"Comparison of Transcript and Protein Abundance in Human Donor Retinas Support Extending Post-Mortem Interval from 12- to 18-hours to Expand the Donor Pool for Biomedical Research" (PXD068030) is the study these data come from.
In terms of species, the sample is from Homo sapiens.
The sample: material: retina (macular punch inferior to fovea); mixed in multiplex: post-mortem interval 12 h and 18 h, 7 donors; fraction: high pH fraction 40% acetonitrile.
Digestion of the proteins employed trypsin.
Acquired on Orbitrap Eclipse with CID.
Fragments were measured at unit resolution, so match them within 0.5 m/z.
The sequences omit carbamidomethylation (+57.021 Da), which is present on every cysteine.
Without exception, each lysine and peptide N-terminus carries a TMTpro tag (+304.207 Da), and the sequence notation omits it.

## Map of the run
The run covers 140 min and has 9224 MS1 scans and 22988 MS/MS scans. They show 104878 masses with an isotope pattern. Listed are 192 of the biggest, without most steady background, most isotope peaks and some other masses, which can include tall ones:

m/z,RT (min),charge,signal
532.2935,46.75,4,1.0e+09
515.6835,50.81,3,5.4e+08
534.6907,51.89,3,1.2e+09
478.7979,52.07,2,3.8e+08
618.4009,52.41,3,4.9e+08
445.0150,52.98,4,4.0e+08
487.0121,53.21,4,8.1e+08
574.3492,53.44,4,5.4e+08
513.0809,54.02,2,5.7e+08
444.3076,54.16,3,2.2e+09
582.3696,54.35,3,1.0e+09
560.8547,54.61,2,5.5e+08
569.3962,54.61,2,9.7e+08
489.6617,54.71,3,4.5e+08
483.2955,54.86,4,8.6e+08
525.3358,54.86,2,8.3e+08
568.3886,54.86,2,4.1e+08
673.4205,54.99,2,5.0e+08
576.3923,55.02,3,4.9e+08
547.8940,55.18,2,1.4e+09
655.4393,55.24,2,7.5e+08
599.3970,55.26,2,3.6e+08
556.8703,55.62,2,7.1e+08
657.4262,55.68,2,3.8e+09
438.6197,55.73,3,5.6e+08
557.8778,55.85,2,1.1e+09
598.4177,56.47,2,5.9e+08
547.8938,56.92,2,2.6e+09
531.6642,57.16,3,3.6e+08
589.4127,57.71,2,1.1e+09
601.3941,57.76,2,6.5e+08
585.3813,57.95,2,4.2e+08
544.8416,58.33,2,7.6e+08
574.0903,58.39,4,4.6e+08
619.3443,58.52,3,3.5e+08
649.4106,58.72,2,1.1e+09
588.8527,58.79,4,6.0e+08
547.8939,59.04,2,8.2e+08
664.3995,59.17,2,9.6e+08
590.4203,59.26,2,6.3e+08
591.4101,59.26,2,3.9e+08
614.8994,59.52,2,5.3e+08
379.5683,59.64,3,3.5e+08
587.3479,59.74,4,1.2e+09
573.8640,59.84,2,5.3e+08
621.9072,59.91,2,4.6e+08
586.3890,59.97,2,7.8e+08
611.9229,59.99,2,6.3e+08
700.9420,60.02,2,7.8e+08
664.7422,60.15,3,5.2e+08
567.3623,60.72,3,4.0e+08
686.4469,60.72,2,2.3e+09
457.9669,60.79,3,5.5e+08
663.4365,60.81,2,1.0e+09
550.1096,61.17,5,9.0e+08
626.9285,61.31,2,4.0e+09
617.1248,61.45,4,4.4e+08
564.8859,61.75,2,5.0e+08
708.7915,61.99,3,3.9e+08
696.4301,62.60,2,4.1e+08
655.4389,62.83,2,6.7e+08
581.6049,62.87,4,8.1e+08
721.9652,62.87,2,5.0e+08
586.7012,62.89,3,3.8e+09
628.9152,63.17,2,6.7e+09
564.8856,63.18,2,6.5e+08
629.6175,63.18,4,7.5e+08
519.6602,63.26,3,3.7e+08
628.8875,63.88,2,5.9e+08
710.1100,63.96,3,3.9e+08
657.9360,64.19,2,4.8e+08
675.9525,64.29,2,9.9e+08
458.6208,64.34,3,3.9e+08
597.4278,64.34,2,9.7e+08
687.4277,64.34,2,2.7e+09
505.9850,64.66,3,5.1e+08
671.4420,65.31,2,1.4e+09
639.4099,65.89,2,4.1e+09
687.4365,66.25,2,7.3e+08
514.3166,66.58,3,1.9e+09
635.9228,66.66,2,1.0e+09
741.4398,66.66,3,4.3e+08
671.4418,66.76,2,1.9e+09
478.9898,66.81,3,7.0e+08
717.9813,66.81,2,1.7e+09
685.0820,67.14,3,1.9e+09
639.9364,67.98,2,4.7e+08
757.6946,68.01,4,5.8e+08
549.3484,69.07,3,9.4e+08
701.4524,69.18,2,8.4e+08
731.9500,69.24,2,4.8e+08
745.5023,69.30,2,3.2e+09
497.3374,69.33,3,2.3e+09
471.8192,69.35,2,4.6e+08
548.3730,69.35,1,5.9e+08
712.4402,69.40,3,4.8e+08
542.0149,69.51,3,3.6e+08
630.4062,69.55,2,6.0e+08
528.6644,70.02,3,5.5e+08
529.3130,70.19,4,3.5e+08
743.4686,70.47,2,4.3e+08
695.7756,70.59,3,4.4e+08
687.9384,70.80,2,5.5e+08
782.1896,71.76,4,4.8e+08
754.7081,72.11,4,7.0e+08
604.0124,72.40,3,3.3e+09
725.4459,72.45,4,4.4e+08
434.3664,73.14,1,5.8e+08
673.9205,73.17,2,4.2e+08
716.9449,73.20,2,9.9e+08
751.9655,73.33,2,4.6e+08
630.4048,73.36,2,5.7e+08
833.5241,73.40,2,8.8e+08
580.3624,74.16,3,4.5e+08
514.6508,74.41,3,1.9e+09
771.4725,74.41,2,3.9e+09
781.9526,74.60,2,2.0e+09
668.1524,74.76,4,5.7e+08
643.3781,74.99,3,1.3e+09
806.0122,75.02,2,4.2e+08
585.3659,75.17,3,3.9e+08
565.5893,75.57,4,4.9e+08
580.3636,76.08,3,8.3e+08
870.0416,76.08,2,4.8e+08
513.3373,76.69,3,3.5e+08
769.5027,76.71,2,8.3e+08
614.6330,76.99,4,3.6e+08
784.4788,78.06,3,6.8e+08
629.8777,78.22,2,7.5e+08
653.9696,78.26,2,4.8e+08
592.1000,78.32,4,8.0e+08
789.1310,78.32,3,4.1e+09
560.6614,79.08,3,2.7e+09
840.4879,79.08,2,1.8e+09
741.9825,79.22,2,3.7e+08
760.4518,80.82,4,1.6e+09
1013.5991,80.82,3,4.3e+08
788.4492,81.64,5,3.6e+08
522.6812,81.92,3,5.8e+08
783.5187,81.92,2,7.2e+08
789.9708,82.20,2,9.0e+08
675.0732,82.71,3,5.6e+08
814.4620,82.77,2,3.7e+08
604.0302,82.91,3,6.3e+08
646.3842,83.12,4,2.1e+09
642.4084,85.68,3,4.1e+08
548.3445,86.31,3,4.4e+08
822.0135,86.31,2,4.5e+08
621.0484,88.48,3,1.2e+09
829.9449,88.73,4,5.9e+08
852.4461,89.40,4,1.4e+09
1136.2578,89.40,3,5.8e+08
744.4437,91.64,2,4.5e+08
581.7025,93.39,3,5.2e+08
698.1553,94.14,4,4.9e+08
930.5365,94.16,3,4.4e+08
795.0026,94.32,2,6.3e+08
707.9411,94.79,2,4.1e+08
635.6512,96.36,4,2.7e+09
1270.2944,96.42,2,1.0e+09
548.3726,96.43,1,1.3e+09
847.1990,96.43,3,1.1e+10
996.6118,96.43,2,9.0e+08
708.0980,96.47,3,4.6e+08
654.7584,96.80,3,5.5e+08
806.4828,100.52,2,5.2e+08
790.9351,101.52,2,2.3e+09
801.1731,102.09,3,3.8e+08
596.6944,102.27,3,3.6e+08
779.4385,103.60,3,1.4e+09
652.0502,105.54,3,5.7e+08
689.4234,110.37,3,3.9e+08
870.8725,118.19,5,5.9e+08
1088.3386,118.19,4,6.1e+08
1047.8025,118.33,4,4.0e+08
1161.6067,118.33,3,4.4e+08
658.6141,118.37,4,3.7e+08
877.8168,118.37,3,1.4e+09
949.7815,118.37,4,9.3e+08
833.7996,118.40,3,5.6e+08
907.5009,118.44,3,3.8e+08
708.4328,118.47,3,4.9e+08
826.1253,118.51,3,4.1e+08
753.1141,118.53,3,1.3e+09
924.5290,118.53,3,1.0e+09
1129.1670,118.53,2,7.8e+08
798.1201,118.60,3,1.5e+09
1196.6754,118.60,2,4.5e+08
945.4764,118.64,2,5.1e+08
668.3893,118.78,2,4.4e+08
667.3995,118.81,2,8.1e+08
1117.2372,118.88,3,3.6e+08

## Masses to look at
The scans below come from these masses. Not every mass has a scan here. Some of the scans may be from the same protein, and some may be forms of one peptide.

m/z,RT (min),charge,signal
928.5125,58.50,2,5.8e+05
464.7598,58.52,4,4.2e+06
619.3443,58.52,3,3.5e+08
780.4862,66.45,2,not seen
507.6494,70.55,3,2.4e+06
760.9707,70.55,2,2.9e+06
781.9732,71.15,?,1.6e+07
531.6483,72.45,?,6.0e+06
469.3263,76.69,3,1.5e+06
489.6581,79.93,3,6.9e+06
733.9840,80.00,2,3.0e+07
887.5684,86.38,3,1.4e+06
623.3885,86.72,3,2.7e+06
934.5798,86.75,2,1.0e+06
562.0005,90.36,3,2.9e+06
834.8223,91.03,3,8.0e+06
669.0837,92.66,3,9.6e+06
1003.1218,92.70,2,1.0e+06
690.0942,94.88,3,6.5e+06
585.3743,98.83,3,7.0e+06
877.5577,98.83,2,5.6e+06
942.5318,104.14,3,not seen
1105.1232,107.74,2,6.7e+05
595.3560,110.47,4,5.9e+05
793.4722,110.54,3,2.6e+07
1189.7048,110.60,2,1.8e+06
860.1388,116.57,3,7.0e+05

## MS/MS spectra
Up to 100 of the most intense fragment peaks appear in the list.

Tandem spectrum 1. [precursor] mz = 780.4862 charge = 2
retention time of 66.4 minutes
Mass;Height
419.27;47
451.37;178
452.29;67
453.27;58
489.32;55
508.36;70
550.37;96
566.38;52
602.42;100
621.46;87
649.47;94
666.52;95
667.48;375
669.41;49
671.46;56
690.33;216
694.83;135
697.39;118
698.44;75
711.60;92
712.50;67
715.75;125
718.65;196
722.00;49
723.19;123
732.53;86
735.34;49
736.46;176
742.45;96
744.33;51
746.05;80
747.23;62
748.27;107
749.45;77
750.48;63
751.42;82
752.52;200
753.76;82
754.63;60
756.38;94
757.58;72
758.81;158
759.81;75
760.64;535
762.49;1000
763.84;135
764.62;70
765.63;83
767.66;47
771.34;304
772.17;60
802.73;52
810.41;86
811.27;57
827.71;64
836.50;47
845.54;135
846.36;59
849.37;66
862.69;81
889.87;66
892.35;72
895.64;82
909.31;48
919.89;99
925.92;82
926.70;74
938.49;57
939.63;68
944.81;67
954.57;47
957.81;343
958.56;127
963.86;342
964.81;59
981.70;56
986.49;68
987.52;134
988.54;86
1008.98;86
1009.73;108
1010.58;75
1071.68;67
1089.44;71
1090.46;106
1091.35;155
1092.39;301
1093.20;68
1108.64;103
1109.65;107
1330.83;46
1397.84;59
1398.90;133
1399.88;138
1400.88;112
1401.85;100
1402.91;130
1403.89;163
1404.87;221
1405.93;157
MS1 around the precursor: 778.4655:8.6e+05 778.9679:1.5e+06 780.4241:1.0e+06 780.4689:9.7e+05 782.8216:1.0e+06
Peak labels: 451.37 y(1), 508.36 y(2), 671.46 y(3), 845.54 y(5), 958.56 y(6), 1071.68 y(7), 489.32 b(2), 602.42 b(3), 715.75 b(4), 802.73 b(5), 1109.65 b(8), 771.34 precursor-H2O^2, 452.29 y(1) M+1, 846.36 y(5) M+1
Proposed sequence: ALLLSSYGK (90%)
From: Protein ARV1 (ARV1, Q9H2C2)

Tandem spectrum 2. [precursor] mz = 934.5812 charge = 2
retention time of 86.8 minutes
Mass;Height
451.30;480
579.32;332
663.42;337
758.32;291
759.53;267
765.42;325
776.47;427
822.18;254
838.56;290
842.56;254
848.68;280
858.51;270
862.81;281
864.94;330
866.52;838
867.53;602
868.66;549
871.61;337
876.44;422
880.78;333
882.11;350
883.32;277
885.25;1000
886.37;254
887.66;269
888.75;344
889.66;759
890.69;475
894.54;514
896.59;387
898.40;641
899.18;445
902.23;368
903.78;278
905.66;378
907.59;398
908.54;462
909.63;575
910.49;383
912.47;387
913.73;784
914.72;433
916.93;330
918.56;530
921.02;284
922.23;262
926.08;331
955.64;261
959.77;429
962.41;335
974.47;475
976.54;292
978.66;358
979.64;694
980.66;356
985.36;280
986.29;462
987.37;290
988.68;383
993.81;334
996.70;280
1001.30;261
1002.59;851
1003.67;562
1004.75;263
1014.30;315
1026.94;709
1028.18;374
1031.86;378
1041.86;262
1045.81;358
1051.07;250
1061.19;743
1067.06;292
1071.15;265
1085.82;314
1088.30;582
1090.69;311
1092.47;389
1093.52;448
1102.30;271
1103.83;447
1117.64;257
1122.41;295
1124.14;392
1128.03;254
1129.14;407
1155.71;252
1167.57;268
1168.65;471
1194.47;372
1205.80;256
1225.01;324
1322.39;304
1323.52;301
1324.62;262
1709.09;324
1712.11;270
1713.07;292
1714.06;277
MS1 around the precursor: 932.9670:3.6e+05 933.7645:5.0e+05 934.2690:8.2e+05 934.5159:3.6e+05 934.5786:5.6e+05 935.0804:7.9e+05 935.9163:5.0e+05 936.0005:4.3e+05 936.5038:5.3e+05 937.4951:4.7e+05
Peak labels: 451.30 y(1), 579.32 y(2), 765.42 y(3), 866.52 y(4), 979.64 y(5), 1092.47 y(6), 1205.80 y(7), 663.42 b(4), 776.47 b(5), 889.66 b(6), 1002.59 b(7), 1103.83 b(8), 867.53 y(4) M+1, 890.69 b(6) M+1, 980.66 y(5) M+1, 1003.67 b(7) M+1
Proposed sequence: TSGLLLLTWQK (99%)
From: NADH-ubiquinone oxidoreductase chain 2 (MT-ND2, P03891)

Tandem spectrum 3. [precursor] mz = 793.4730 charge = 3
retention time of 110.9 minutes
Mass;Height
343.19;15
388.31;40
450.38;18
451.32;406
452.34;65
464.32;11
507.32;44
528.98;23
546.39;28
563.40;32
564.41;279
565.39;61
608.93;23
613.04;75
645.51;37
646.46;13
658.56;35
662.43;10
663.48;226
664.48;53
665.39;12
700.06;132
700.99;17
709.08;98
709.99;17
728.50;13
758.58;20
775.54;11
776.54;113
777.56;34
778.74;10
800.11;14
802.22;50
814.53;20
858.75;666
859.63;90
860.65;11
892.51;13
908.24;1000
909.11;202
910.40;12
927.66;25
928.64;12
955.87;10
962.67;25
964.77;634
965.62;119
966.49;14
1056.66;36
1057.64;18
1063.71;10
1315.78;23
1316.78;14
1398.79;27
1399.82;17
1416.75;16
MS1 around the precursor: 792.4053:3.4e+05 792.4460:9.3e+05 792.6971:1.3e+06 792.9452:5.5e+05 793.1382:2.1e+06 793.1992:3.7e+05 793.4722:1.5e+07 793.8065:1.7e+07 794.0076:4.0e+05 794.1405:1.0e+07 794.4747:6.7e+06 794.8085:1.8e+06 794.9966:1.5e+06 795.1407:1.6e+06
Peak labels: 451.32 y(1), 564.41 y(2), 663.48 y(3), 776.54 y(4), 962.67 y(5), 507.32 b(2), 814.53 b(5), 927.66 b(6), 1056.66 b(7), 528.98 b(7)^2, 608.93 b(8)^2, 1315.78 b(9), 658.56 b(9)^2, 1416.75 b(10), 709.08 b(10)^2, 802.22 b(11)^2, 858.75 b(12)^2, 908.24 b(13)^2, 964.77 b(14)^2, 546.39 y(2)-H2O, 645.51 y(3)-H2O, 758.58 y(4)-H2O, 1398.79 b(10)-H2O, 700.06 b(10)-H2O^2, 452.34 y(1) M+1, 565.39 y(2) M+1, 646.46 y(3)-H2O M+1, 664.48 y(3) M+1, 777.56 y(4) M+1, 928.64 b(6) M+1, 1057.64 b(7) M+1, 1316.78 b(9) M+1, 1399.82 b(10)-H2O M+1
Proposed sequence: TTPPLLECVTWIVLK (99%)
From: Carbonic anhydrase 2 (CA2, P00918)

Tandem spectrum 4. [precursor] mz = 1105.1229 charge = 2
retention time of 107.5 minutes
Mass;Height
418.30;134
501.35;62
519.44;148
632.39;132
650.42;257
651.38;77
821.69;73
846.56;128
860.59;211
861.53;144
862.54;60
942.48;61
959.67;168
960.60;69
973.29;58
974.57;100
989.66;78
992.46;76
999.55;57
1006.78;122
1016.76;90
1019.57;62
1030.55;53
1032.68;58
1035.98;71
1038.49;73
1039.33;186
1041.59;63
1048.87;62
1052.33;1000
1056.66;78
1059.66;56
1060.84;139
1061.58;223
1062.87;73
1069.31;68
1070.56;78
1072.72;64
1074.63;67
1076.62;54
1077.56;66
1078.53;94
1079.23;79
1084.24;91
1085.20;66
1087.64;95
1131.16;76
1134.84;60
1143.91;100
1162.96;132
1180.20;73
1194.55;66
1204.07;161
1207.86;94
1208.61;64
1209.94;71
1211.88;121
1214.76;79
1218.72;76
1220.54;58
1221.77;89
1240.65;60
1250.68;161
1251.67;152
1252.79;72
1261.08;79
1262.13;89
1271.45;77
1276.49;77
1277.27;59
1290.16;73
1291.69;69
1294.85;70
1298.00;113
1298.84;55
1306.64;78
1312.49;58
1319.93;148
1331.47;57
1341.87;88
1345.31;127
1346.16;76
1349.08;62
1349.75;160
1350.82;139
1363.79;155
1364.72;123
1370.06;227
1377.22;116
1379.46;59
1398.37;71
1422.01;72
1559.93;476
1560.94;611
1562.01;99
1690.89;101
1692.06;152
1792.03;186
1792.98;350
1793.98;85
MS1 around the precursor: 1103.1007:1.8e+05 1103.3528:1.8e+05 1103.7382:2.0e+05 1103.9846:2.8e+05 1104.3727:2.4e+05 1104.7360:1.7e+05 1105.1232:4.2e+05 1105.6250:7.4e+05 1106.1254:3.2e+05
Peak labels: 860.59 y(7), 989.66 y(8), 1250.68 y(10), 1363.79 y(11), 1559.93 y(13), 1690.89 y(14), 1792.03 y(15), 418.30 b(1), 519.44 b(2), 846.56 b(5), 959.67 b(6), 1349.75 b(9), 501.35 b(2)-H2O, 632.39 b(3)-H2O or y(5)-H2O, 650.42 y(5) or b(3), 861.53 y(7) M+1, 960.60 b(6) M+1, 1251.67 y(10) M+1, 1350.82 b(9) M+1, 1364.72 y(11) M+1
Proposed sequence: ITMPVIFNEPLSFLQR (99%)
From: Oxysterol-binding protein-related protein 1 (OSBPL1A, Q9BXW6)

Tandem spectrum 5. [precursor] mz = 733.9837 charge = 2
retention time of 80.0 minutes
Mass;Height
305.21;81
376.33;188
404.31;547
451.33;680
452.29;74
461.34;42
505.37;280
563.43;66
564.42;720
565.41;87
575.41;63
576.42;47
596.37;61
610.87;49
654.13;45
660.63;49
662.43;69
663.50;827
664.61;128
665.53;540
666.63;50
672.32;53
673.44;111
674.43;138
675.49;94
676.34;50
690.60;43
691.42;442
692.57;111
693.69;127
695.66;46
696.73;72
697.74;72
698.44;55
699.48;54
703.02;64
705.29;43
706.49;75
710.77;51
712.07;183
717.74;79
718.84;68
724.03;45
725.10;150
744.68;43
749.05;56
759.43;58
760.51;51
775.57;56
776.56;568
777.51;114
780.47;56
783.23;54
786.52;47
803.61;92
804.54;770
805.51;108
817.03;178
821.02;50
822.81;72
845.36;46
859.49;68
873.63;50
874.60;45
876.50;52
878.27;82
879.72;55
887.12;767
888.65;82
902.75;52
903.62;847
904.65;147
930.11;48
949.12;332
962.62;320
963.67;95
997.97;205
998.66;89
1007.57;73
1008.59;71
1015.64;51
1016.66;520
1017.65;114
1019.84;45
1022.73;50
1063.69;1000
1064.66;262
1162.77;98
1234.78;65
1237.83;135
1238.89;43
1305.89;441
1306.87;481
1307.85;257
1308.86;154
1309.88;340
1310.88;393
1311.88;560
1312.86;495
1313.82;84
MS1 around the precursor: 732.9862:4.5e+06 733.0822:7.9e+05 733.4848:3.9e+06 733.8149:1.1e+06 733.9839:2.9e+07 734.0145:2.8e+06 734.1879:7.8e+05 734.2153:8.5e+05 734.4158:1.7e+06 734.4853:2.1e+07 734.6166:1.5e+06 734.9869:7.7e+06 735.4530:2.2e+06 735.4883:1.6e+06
Against scan 3, the neutral mass is about 911.44 Da lighter. Shared peaks include scan 3's y(1), y(2), y(3), y(4) and y(5). Shifted by that mass: that scan's b(9) to 404.31 (b(1) here), b(10) to 505.37 (b(2) here).
Peak labels: 451.33 y(1), 564.42 y(2), 663.50 y(3), 776.56 y(4), 962.62 y(5), 1063.69 y(6), 404.31 b(1), 505.37 b(2), 691.42 b(3), 804.54 b(4), 903.62 b(5), 1016.66 b(6), 673.44 b(3)-H2O, 674.43 b(3)-NH3, 786.52 b(4)-H2O, 998.66 b(6)-H2O, 376.33 a(1), 725.10 precursor-H2O^2, 452.29 y(1) M+1, 565.41 y(2) M+1, 664.61 y(3) M+1, 692.57 b(3) M+1, 777.51 y(4) M+1, 805.51 b(4) M+1, 904.65 b(5) M+1, 963.67 y(5) M+1, 1017.65 b(6) M+1, 1064.66 y(6) M+1
Proposed sequence: VTWIVLK (99%)
From: Carbonic anhydrase 2 (CA2, P00918) (or a close relative)

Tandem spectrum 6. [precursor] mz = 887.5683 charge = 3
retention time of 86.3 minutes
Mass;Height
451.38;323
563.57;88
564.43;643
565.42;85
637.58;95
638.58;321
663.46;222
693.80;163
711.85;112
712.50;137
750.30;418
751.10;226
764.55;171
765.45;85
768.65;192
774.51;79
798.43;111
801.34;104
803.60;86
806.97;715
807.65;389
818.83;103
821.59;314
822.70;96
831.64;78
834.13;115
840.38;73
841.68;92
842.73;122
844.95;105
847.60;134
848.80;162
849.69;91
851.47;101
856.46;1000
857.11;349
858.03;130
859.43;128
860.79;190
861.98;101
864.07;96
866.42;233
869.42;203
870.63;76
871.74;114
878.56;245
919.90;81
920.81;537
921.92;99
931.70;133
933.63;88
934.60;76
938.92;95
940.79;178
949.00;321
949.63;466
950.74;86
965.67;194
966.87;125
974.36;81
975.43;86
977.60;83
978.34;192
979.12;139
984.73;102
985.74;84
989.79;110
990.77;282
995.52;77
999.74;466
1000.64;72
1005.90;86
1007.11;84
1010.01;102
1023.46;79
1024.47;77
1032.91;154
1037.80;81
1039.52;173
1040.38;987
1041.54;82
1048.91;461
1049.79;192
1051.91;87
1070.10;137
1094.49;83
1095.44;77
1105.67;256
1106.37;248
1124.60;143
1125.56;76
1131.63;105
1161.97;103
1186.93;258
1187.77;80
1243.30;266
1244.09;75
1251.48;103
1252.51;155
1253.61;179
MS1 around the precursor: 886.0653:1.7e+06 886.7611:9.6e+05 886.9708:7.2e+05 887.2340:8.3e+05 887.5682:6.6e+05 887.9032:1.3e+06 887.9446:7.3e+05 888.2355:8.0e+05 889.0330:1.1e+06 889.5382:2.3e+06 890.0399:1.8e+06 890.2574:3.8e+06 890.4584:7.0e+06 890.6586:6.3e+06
Peak labels: 451.38 y(1), 564.43 y(2), 663.46 y(3), 764.55 y(4), 821.59 y(5), 878.56 y(6), 949.63 y(7), 848.80 y(14)^2, 965.67 b(3), 637.58 b(6)^2, 750.30 b(8)^2, 806.97 b(9)^2, 856.46 b(10)^2, 920.81 b(12)^2, 949.00 b(13)^2, 999.74 b(14)^2, 1105.67 b(16)^2, 803.60 y(5)-H2O, 1040.38 b(15)-H2O^2, 565.42 y(2) M+1, 765.45 y(4) M+1, 822.70 y(5) M+1, 950.74 y(7) M+1
Proposed sequence: DLKPPNLLLVAGGTVLK (99%)
From: Mitogen-activated protein kinase kinase kinase 7 (MAP3K7, O43318)

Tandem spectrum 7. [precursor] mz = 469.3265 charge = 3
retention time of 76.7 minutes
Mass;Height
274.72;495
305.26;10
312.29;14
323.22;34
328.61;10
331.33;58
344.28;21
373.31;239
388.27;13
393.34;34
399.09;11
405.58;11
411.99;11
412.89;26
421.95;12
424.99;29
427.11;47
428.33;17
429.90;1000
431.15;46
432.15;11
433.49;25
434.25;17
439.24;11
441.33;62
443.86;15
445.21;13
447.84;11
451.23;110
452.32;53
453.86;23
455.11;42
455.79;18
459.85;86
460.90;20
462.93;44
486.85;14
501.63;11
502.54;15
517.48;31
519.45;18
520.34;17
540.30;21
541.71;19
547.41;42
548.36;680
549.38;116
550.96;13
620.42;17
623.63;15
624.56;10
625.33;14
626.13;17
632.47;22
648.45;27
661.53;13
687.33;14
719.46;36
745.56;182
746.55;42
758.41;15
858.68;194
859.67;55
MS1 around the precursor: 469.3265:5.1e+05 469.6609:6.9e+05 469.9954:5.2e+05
Peak labels: 451.23 y(1), 548.36 y(2), 274.72 y(2)^2, 331.33 y(3)^2, 632.47 b(3), 745.56 b(4), 373.31 b(4)^2, 858.68 b(5), 429.90 b(5)^2, 549.38 y(2) M+1, 746.55 b(4) M+1, 859.67 b(5) M+1
Proposed sequence: ITILLPK (95%)
From: DNA-directed RNA polymerase III subunit RPC7-like (POLR3GL, Q9BT43)

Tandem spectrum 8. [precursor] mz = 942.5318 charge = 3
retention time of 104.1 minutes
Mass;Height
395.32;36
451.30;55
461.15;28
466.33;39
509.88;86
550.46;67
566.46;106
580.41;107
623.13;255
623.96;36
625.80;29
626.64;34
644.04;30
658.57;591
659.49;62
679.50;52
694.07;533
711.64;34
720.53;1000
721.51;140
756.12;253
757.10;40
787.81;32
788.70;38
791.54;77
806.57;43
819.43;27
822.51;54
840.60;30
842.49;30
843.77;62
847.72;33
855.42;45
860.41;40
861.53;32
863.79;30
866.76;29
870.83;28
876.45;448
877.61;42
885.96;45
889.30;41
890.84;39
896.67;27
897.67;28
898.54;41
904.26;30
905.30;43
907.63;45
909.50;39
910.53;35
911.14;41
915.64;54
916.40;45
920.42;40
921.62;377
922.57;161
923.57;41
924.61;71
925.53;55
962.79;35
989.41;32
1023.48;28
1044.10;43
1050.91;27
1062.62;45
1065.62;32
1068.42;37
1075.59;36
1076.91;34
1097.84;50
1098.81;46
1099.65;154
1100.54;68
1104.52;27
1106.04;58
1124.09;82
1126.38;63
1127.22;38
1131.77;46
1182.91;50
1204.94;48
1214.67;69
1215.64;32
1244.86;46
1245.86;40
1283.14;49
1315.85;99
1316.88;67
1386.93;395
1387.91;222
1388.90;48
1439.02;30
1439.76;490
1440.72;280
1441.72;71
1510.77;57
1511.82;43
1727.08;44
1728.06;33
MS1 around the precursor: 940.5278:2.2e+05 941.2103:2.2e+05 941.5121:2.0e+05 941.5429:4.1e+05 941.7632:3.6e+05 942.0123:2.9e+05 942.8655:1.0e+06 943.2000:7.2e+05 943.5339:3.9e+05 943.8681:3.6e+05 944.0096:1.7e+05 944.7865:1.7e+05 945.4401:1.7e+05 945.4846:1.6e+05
Peak labels: 451.30 y(1), 580.41 y(2), 679.50 y(3), 842.49 y(4), 1099.65 y(6), 1214.67 y(7), 1439.76 y(9), 720.53 y(9)^2, 1510.77 y(10), 756.12 y(10)^2, 791.54 y(11)^2, 822.51 b(5), 921.62 b(6), 509.88 b(7)^2, 1131.77 b(8), 566.46 b(8)^2, 1244.86 b(9), 623.13 b(9)^2, 1315.85 b(10), 658.57 b(10)^2, 1386.93 b(11), 694.07 b(11)^2, 806.57 b(13)^2, 1727.08 b(14), 1124.09 b(18)^2, 922.57 b(6) M+1, 1100.54 y(6) M+1, 1215.64 y(7) M+1, 1245.86 b(9) M+1, 1316.88 b(10) M+1, 1387.91 b(11) M+1, 1440.72 y(9) M+1, 1511.82 y(10) M+1, 1728.06 b(14) M+1
Proposed sequence: LLSGFVPLLAAPQDPCYVEK (99%)
From: Telomerase-binding protein EST1A (SMG6, Q86US8)

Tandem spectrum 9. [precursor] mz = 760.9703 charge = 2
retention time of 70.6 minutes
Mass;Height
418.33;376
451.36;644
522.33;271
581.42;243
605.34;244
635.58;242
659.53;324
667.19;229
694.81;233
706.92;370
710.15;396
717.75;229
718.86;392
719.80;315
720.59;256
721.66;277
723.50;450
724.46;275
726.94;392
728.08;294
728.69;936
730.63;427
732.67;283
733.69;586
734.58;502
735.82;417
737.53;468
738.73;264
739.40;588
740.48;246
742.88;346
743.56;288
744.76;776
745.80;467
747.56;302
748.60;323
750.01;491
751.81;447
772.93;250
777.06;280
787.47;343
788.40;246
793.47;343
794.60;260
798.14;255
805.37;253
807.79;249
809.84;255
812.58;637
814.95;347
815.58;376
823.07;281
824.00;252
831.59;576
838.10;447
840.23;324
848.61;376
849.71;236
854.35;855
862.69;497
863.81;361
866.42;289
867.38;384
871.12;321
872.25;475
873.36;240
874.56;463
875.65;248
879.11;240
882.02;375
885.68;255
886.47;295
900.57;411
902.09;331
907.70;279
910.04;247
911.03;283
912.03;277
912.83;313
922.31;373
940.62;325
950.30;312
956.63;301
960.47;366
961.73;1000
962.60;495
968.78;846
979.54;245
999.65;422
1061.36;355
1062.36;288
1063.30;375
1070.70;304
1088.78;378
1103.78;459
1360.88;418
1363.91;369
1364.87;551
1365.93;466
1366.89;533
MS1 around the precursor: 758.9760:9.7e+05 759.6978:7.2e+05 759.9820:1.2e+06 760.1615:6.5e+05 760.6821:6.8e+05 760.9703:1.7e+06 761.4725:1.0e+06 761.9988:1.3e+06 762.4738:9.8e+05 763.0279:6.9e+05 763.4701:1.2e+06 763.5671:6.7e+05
Peak labels: 451.36 y(1), 522.33 y(2), 635.58 y(3), 793.47 y(5), 940.62 y(6), 1103.78 y(7), 418.33 b(1), 581.42 b(2), 728.69 b(3), 815.58 b(4), 886.47 b(5), 999.65 b(6), 1070.70 b(7)
Proposed sequence: IYFSAIAK (90%)
From: WASH complex subunit 5 (WASHC5, Q12768)

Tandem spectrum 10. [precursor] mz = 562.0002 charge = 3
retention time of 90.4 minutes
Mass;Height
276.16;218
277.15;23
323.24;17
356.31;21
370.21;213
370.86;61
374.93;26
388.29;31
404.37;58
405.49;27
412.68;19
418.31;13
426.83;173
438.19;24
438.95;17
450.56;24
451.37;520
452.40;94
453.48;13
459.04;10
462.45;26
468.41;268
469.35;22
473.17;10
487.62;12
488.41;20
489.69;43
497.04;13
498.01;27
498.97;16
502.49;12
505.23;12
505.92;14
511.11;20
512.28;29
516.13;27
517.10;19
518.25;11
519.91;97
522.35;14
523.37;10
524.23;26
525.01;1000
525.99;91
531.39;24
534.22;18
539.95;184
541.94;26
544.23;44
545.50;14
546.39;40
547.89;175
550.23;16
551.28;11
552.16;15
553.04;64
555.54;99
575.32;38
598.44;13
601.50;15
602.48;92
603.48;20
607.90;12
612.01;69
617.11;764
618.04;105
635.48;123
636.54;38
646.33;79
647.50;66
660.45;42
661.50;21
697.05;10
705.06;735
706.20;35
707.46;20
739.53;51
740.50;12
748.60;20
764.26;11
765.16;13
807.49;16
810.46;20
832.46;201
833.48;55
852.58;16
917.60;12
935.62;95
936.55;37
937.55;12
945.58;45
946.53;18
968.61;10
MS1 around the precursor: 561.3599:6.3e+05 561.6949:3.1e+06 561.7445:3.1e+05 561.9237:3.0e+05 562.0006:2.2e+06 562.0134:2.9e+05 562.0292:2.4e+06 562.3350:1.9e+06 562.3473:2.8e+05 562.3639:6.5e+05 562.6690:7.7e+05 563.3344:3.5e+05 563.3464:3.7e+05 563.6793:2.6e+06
Peak labels: 276.16 y(2), 575.32 y(5), 646.33 y(6), 832.46 y(7), 945.58 y(8), 541.94 y(9)^2, 531.39 b(2), 602.48 b(3), 739.53 b(4), 370.21 b(4)^2, 426.83 b(5)^2, 519.91 b(6)^2, 555.54 b(7)^2, 612.01 b(8)^2, 705.06 b(10)^2, 603.48 b(3) M+1, 740.50 b(4) M+1, 833.48 y(7) M+1, 946.53 y(8) M+1
Proposed sequence: LLAHIWALADTR (99%)
From: Epidermal growth factor receptor substrate 15-like 1 (EPS15L1, Q9UBC2)

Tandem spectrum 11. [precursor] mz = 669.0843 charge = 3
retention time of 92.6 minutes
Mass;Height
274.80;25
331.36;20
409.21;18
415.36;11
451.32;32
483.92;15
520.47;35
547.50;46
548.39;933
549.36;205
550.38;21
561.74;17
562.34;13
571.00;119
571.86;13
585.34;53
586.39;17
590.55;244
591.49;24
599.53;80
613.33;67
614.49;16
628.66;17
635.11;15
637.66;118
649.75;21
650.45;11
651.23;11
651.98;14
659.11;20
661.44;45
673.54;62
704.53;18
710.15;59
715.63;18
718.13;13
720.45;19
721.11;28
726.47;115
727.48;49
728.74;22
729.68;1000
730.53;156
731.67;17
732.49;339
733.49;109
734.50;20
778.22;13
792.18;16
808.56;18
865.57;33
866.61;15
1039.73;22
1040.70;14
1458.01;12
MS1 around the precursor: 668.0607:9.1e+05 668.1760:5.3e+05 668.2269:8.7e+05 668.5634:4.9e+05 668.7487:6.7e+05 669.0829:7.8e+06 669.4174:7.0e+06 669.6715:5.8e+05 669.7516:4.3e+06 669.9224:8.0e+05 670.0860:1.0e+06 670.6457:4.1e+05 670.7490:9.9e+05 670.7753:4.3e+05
Peak labels: 451.32 y(1), 548.39 y(2), 274.80 y(2)^2, 661.44 y(3), 331.36 y(3)^2, 865.57 y(5), 637.66 y(9)^2, 562.34 b(3), 732.49 b(5), 1039.73 b(8), 520.47 b(8)^2, 571.00 b(9)^2, 599.53 b(10)^2, 729.68 b(12)^2, 590.55 b(10)-H2O^2, 549.36 y(2) M+1, 733.49 b(5) M+1, 866.61 y(5) M+1, 1040.70 b(8) M+1
Proposed sequence: SLGGLPPLTGFLPK (99%)
From: NADH-ubiquinone oxidoreductase chain 2 (MT-ND2, P03891)

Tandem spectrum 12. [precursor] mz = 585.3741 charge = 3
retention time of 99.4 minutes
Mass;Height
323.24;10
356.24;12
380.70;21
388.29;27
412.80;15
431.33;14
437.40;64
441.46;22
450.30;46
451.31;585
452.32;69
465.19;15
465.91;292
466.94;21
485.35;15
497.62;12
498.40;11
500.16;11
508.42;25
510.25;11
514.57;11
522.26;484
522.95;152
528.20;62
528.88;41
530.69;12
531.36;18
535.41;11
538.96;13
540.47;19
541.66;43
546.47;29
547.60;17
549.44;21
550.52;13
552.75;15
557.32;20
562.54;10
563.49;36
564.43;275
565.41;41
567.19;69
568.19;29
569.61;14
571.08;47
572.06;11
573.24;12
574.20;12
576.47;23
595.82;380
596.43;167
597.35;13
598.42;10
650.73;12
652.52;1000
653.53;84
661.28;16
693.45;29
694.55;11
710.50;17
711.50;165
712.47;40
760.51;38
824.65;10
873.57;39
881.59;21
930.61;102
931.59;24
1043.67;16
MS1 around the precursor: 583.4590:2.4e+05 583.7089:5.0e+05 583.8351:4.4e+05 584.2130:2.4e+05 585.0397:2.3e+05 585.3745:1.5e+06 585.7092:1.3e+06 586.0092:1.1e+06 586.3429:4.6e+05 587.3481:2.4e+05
Peak labels: 451.31 y(1), 564.43 y(2), 711.50 y(3), 881.59 y(5), 441.46 y(5)^2, 760.51 b(5), 380.70 b(5)^2, 873.57 b(6), 437.40 b(6)^2, 930.61 b(7), 465.91 b(7)^2, 522.26 b(8)^2, 595.82 b(9)^2, 652.52 b(10)^2, 546.47 y(2)-H2O, 693.45 y(3)-H2O, 452.32 y(1) M+1, 565.41 y(2) M+1, 694.55 y(3)-H2O M+1, 712.47 y(3) M+1, 931.59 b(7) M+1
Proposed sequence: DGLAVLGIFLK (95%); alternatively DGIAVIGIFLK (5%)
The I/L forms fit the peaks equally well.
From: Carbonic anhydrase 2 (CA2, P00918) (or a close relative)

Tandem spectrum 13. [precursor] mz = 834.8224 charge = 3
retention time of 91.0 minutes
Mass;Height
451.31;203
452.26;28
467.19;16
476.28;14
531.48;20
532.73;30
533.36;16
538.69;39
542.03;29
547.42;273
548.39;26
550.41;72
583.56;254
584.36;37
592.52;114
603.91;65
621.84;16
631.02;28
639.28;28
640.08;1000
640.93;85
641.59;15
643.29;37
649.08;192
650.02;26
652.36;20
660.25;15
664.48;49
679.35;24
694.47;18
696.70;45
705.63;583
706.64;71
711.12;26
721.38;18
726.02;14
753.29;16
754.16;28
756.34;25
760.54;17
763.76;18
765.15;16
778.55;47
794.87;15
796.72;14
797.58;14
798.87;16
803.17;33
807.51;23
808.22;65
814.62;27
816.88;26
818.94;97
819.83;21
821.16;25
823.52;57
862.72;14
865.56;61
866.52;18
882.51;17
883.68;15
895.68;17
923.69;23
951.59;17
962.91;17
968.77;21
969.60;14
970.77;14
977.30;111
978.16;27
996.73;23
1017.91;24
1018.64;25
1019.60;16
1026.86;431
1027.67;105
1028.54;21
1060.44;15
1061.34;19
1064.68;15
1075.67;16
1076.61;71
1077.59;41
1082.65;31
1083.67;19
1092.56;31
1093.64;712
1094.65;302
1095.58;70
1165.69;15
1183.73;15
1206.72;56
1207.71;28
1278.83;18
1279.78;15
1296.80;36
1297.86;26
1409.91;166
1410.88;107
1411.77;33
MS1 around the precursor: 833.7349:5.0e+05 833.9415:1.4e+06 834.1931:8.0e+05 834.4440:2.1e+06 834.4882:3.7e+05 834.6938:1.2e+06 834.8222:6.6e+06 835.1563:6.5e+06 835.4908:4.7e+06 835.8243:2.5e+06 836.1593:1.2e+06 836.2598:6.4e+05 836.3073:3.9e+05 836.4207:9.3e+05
Peak labels: 451.31 y(1), 550.41 y(2), 664.48 y(3), 778.55 y(4), 865.56 y(5), 996.73 y(6), 1093.64 y(7), 547.42 y(7)^2, 1206.72 y(8), 603.91 y(8)^2, 711.12 y(10)^2, 1082.65 b(7), 592.52 b(8)^2, 1296.80 b(9), 649.08 b(9)^2, 1409.91 b(10), 705.63 b(10)^2, 754.16 b(11)^2, 977.30 b(15)^2, 1026.86 b(16)^2, 1076.61 y(7)-NH3, 583.56 b(8)-H2O^2, 640.08 b(9)-H2O^2, 452.26 y(1) M+1, 866.52 y(5) M+1, 1077.59 y(7)-NH3 M+1, 1083.67 b(7) M+1, 1094.65 y(7) M+1, 1207.71 y(8) M+1, 1297.86 b(9) M+1, 1410.88 b(10) M+1
Proposed sequence: LIYSTSITLLPMSNNVK (99%)
From: NADH-ubiquinone oxidoreductase chain 2 (MT-ND2, P03891)

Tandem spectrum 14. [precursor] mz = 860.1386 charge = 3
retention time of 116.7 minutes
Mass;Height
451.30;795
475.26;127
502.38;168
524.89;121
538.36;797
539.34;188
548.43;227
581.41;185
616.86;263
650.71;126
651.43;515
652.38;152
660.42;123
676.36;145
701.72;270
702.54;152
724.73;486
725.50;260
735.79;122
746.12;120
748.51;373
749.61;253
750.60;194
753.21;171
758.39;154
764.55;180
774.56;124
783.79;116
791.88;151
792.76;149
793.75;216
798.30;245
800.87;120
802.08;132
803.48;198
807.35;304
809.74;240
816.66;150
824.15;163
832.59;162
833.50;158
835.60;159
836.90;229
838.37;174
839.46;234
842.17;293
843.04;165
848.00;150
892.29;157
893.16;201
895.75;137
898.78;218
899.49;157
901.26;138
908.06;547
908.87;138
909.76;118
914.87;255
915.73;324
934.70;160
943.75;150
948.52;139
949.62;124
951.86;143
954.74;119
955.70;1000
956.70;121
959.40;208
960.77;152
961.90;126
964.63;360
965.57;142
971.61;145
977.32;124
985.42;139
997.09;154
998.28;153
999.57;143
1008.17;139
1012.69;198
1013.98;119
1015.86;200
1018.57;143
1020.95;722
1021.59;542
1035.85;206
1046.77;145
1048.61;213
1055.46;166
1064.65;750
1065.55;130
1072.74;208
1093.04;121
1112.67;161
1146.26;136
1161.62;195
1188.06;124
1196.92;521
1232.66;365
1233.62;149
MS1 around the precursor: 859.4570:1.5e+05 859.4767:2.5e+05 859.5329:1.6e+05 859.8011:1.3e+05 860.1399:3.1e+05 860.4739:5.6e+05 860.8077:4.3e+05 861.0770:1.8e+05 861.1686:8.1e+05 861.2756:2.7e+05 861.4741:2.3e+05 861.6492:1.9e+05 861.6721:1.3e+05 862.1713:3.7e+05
Peak labels: 451.30 y(1), 538.36 y(2), 651.43 y(3), 764.55 y(4), 1112.67 y(7), 676.36 b(4), 892.29 b(6), 1048.61 b(8), 1161.62 b(9), 581.41 b(9)^2, 1232.66 b(10), 616.86 b(10)^2, 660.42 b(11)^2, 807.35 b(13)^2, 908.06 b(15)^2, 964.63 b(16)^2, 1020.95 b(17)^2, 1064.65 b(18)^2, 955.70 b(16)-H2O^2, 539.34 y(2) M+1, 652.38 y(3) M+1, 1233.62 b(10) M+1
Proposed sequence: N(+0.98)NAASEGVLASFFNSLLSK (55%); alternatively NN(+0.98)AASEGVLASFFNSLLSK (40%)
The site of the modification is ambiguous.
From: Cytoplasmic dynein 1 light intermediate chain 2 (DYNC1LI2, O43237)

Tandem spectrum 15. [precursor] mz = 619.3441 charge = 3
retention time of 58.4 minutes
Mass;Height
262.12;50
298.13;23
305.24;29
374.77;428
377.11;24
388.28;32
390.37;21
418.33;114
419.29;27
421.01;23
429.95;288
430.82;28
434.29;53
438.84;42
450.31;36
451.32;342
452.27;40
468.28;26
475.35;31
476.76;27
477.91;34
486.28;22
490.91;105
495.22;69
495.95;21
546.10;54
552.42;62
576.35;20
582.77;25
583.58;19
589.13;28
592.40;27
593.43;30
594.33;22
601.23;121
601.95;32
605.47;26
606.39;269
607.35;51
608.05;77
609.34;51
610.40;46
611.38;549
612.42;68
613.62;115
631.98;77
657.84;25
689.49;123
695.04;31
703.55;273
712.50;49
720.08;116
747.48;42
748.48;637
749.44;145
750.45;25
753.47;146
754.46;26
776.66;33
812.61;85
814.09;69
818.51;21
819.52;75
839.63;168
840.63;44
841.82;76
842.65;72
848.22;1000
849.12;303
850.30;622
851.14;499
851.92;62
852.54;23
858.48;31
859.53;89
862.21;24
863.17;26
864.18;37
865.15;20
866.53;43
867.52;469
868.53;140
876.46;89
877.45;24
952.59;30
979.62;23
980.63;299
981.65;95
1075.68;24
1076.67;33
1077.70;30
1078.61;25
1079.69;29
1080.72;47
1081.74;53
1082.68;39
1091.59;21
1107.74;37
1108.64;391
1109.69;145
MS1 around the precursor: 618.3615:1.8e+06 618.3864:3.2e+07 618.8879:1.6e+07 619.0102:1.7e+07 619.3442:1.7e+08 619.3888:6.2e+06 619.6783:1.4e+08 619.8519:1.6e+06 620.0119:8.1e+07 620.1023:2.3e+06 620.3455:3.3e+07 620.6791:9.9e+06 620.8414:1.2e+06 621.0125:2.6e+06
Peak labels: 451.32 y(1), 611.38 y(2), 748.48 y(3), 374.77 y(3)^2, 876.46 y(4), 720.08 y(9)^2, 418.33 b(1), 475.35 b(2), 606.39 b(3), 753.47 b(4), 867.52 b(5), 980.63 b(6), 490.91 b(6)^2, 1108.64 b(7), 703.55 b(9)^2, 858.48 y(4)-H2O, 859.53 y(4)-NH3, 390.37 a(1), 613.62 precursor-H2O^3, 419.29 b(1) M+1, 452.27 y(1) M+1, 607.35 b(3) M+1, 612.42 y(2) M+1, 749.44 y(3) M+1, 754.46 b(4) M+1, 868.53 b(5) M+1, 877.45 y(4) M+1, 981.65 b(6) M+1, 1109.69 b(7) M+1
Proposed sequence: LGMFNIQHCK (99%)
From: Alpha-1-antitrypsin (SERPINA1, P01009)

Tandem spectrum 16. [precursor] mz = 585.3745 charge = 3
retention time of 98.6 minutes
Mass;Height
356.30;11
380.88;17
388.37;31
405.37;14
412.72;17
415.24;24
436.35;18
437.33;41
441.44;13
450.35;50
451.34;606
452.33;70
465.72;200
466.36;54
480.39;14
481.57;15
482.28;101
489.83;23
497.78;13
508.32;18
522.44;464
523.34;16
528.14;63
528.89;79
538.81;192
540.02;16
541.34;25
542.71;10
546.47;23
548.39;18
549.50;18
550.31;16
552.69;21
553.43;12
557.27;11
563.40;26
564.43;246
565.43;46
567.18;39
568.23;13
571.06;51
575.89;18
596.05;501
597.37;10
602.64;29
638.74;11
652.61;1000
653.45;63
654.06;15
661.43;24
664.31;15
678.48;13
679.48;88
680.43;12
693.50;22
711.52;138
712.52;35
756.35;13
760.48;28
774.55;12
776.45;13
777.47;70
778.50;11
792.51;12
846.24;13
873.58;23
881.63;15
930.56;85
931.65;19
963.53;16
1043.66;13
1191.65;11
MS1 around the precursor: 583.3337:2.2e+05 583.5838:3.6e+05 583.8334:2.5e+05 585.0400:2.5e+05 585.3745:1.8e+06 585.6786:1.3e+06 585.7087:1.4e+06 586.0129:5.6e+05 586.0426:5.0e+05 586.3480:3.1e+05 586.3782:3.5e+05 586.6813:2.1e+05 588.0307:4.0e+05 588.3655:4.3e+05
The same precursor as scan 12. Shared peaks include scan 12's b(7), b(7)^2, b(8)^2, b(9)^2, b(10)^2, y(1), y(2) and y(3).
Peak labels: 451.34 y(1), 564.43 y(2), 711.52 y(3), 661.43 b(4), 760.48 b(5), 873.58 b(6), 437.33 b(6)^2, 930.56 b(7), 465.72 b(7)^2, 522.44 b(8)^2, 596.05 b(9)^2, 652.61 b(10)^2, 546.47 y(2)-H2O, 693.50 y(3)-H2O, 538.81 y(7)-NH3^2 or y(7)-H2O^2, 452.33 y(1) M+1, 565.43 y(2) M+1, 712.52 y(3) M+1, 931.65 b(7) M+1
Proposed sequence: DGLAVLGIFLK (95%); alternatively DGIAVIGIFLK (5%)
The I/L forms fit the peaks equally well.
From: Carbonic anhydrase 2 (CA2, P00918) (or a close relative)

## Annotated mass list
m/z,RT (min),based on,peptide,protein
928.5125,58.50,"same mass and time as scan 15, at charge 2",LGMFNIQHCK,SERPINA1
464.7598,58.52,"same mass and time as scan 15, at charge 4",LGMFNIQHCK,SERPINA1
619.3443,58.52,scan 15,LGMFNIQHCK,SERPINA1
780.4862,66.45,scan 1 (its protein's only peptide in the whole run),ALLLSSYGK,ARV1 (rests on one peptide)
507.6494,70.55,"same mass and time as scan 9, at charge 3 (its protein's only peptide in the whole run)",IYFSAIAK,WASHC5 (rests on one peptide)
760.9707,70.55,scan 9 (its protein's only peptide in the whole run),IYFSAIAK,WASHC5 (rests on one peptide)
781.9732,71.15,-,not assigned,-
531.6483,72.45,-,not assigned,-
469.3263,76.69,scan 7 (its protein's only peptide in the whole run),ITILLPK,POLR3GL (rests on one peptide)
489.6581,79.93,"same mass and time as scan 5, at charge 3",VTWIVLK,CA2 (or a close relative)
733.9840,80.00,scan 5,VTWIVLK,CA2 (or a close relative)
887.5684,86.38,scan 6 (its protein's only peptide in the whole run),DLKPPNLLLVAGGTVLK,MAP3K7 (rests on one peptide)
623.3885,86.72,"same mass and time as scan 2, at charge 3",TSGLLLLTWQK,MT-ND2
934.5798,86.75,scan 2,TSGLLLLTWQK,MT-ND2
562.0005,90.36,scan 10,LLAHIWALADTR,EPS15L1
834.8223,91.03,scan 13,LIYSTSITLLPMSNNVK,MT-ND2
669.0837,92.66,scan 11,SLGGLPPLTGFLPK,MT-ND2
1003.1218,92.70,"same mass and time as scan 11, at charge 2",SLGGLPPLTGFLPK,MT-ND2
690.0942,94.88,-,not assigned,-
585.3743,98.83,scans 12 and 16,DGLAVLGIFLK,CA2 (or a close relative)
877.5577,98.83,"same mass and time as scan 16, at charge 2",DGLAVLGIFLK,CA2 (or a close relative)
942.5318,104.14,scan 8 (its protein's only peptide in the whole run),LLSGFVPLLAAPQDPCYVEK,SMG6 (rests on one peptide)
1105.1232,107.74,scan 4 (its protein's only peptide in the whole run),ITMPVIFNEPLSFLQR,OSBPL1A (rests on one peptide)
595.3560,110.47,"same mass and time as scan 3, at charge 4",TTPPLLECVTWIVLK,CA2
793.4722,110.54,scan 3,TTPPLLECVTWIVLK,CA2
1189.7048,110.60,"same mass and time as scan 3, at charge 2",TTPPLLECVTWIVLK,CA2
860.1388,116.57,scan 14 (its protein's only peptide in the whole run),N(+0.98)NAASEGVLASFFNSLLSK (site uncertain),DYNC1LI2 (rests on one peptide)

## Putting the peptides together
- Scans 2, 11 and 13: 3 peptides of NADH-ubiquinone oxidoreductase chain 2 (MT-ND2, P03891). These scans cover residues 125-135, 250-263 and 296-312 of its 347 residues.
- Scans 3, 5, 12 and 16: 3 peptides of Carbonic anhydrase 2 (CA2, P00918). These scans cover residues 138-148 and 198-212 of its 260 residues. 2 of the peptides could also come from a close relative.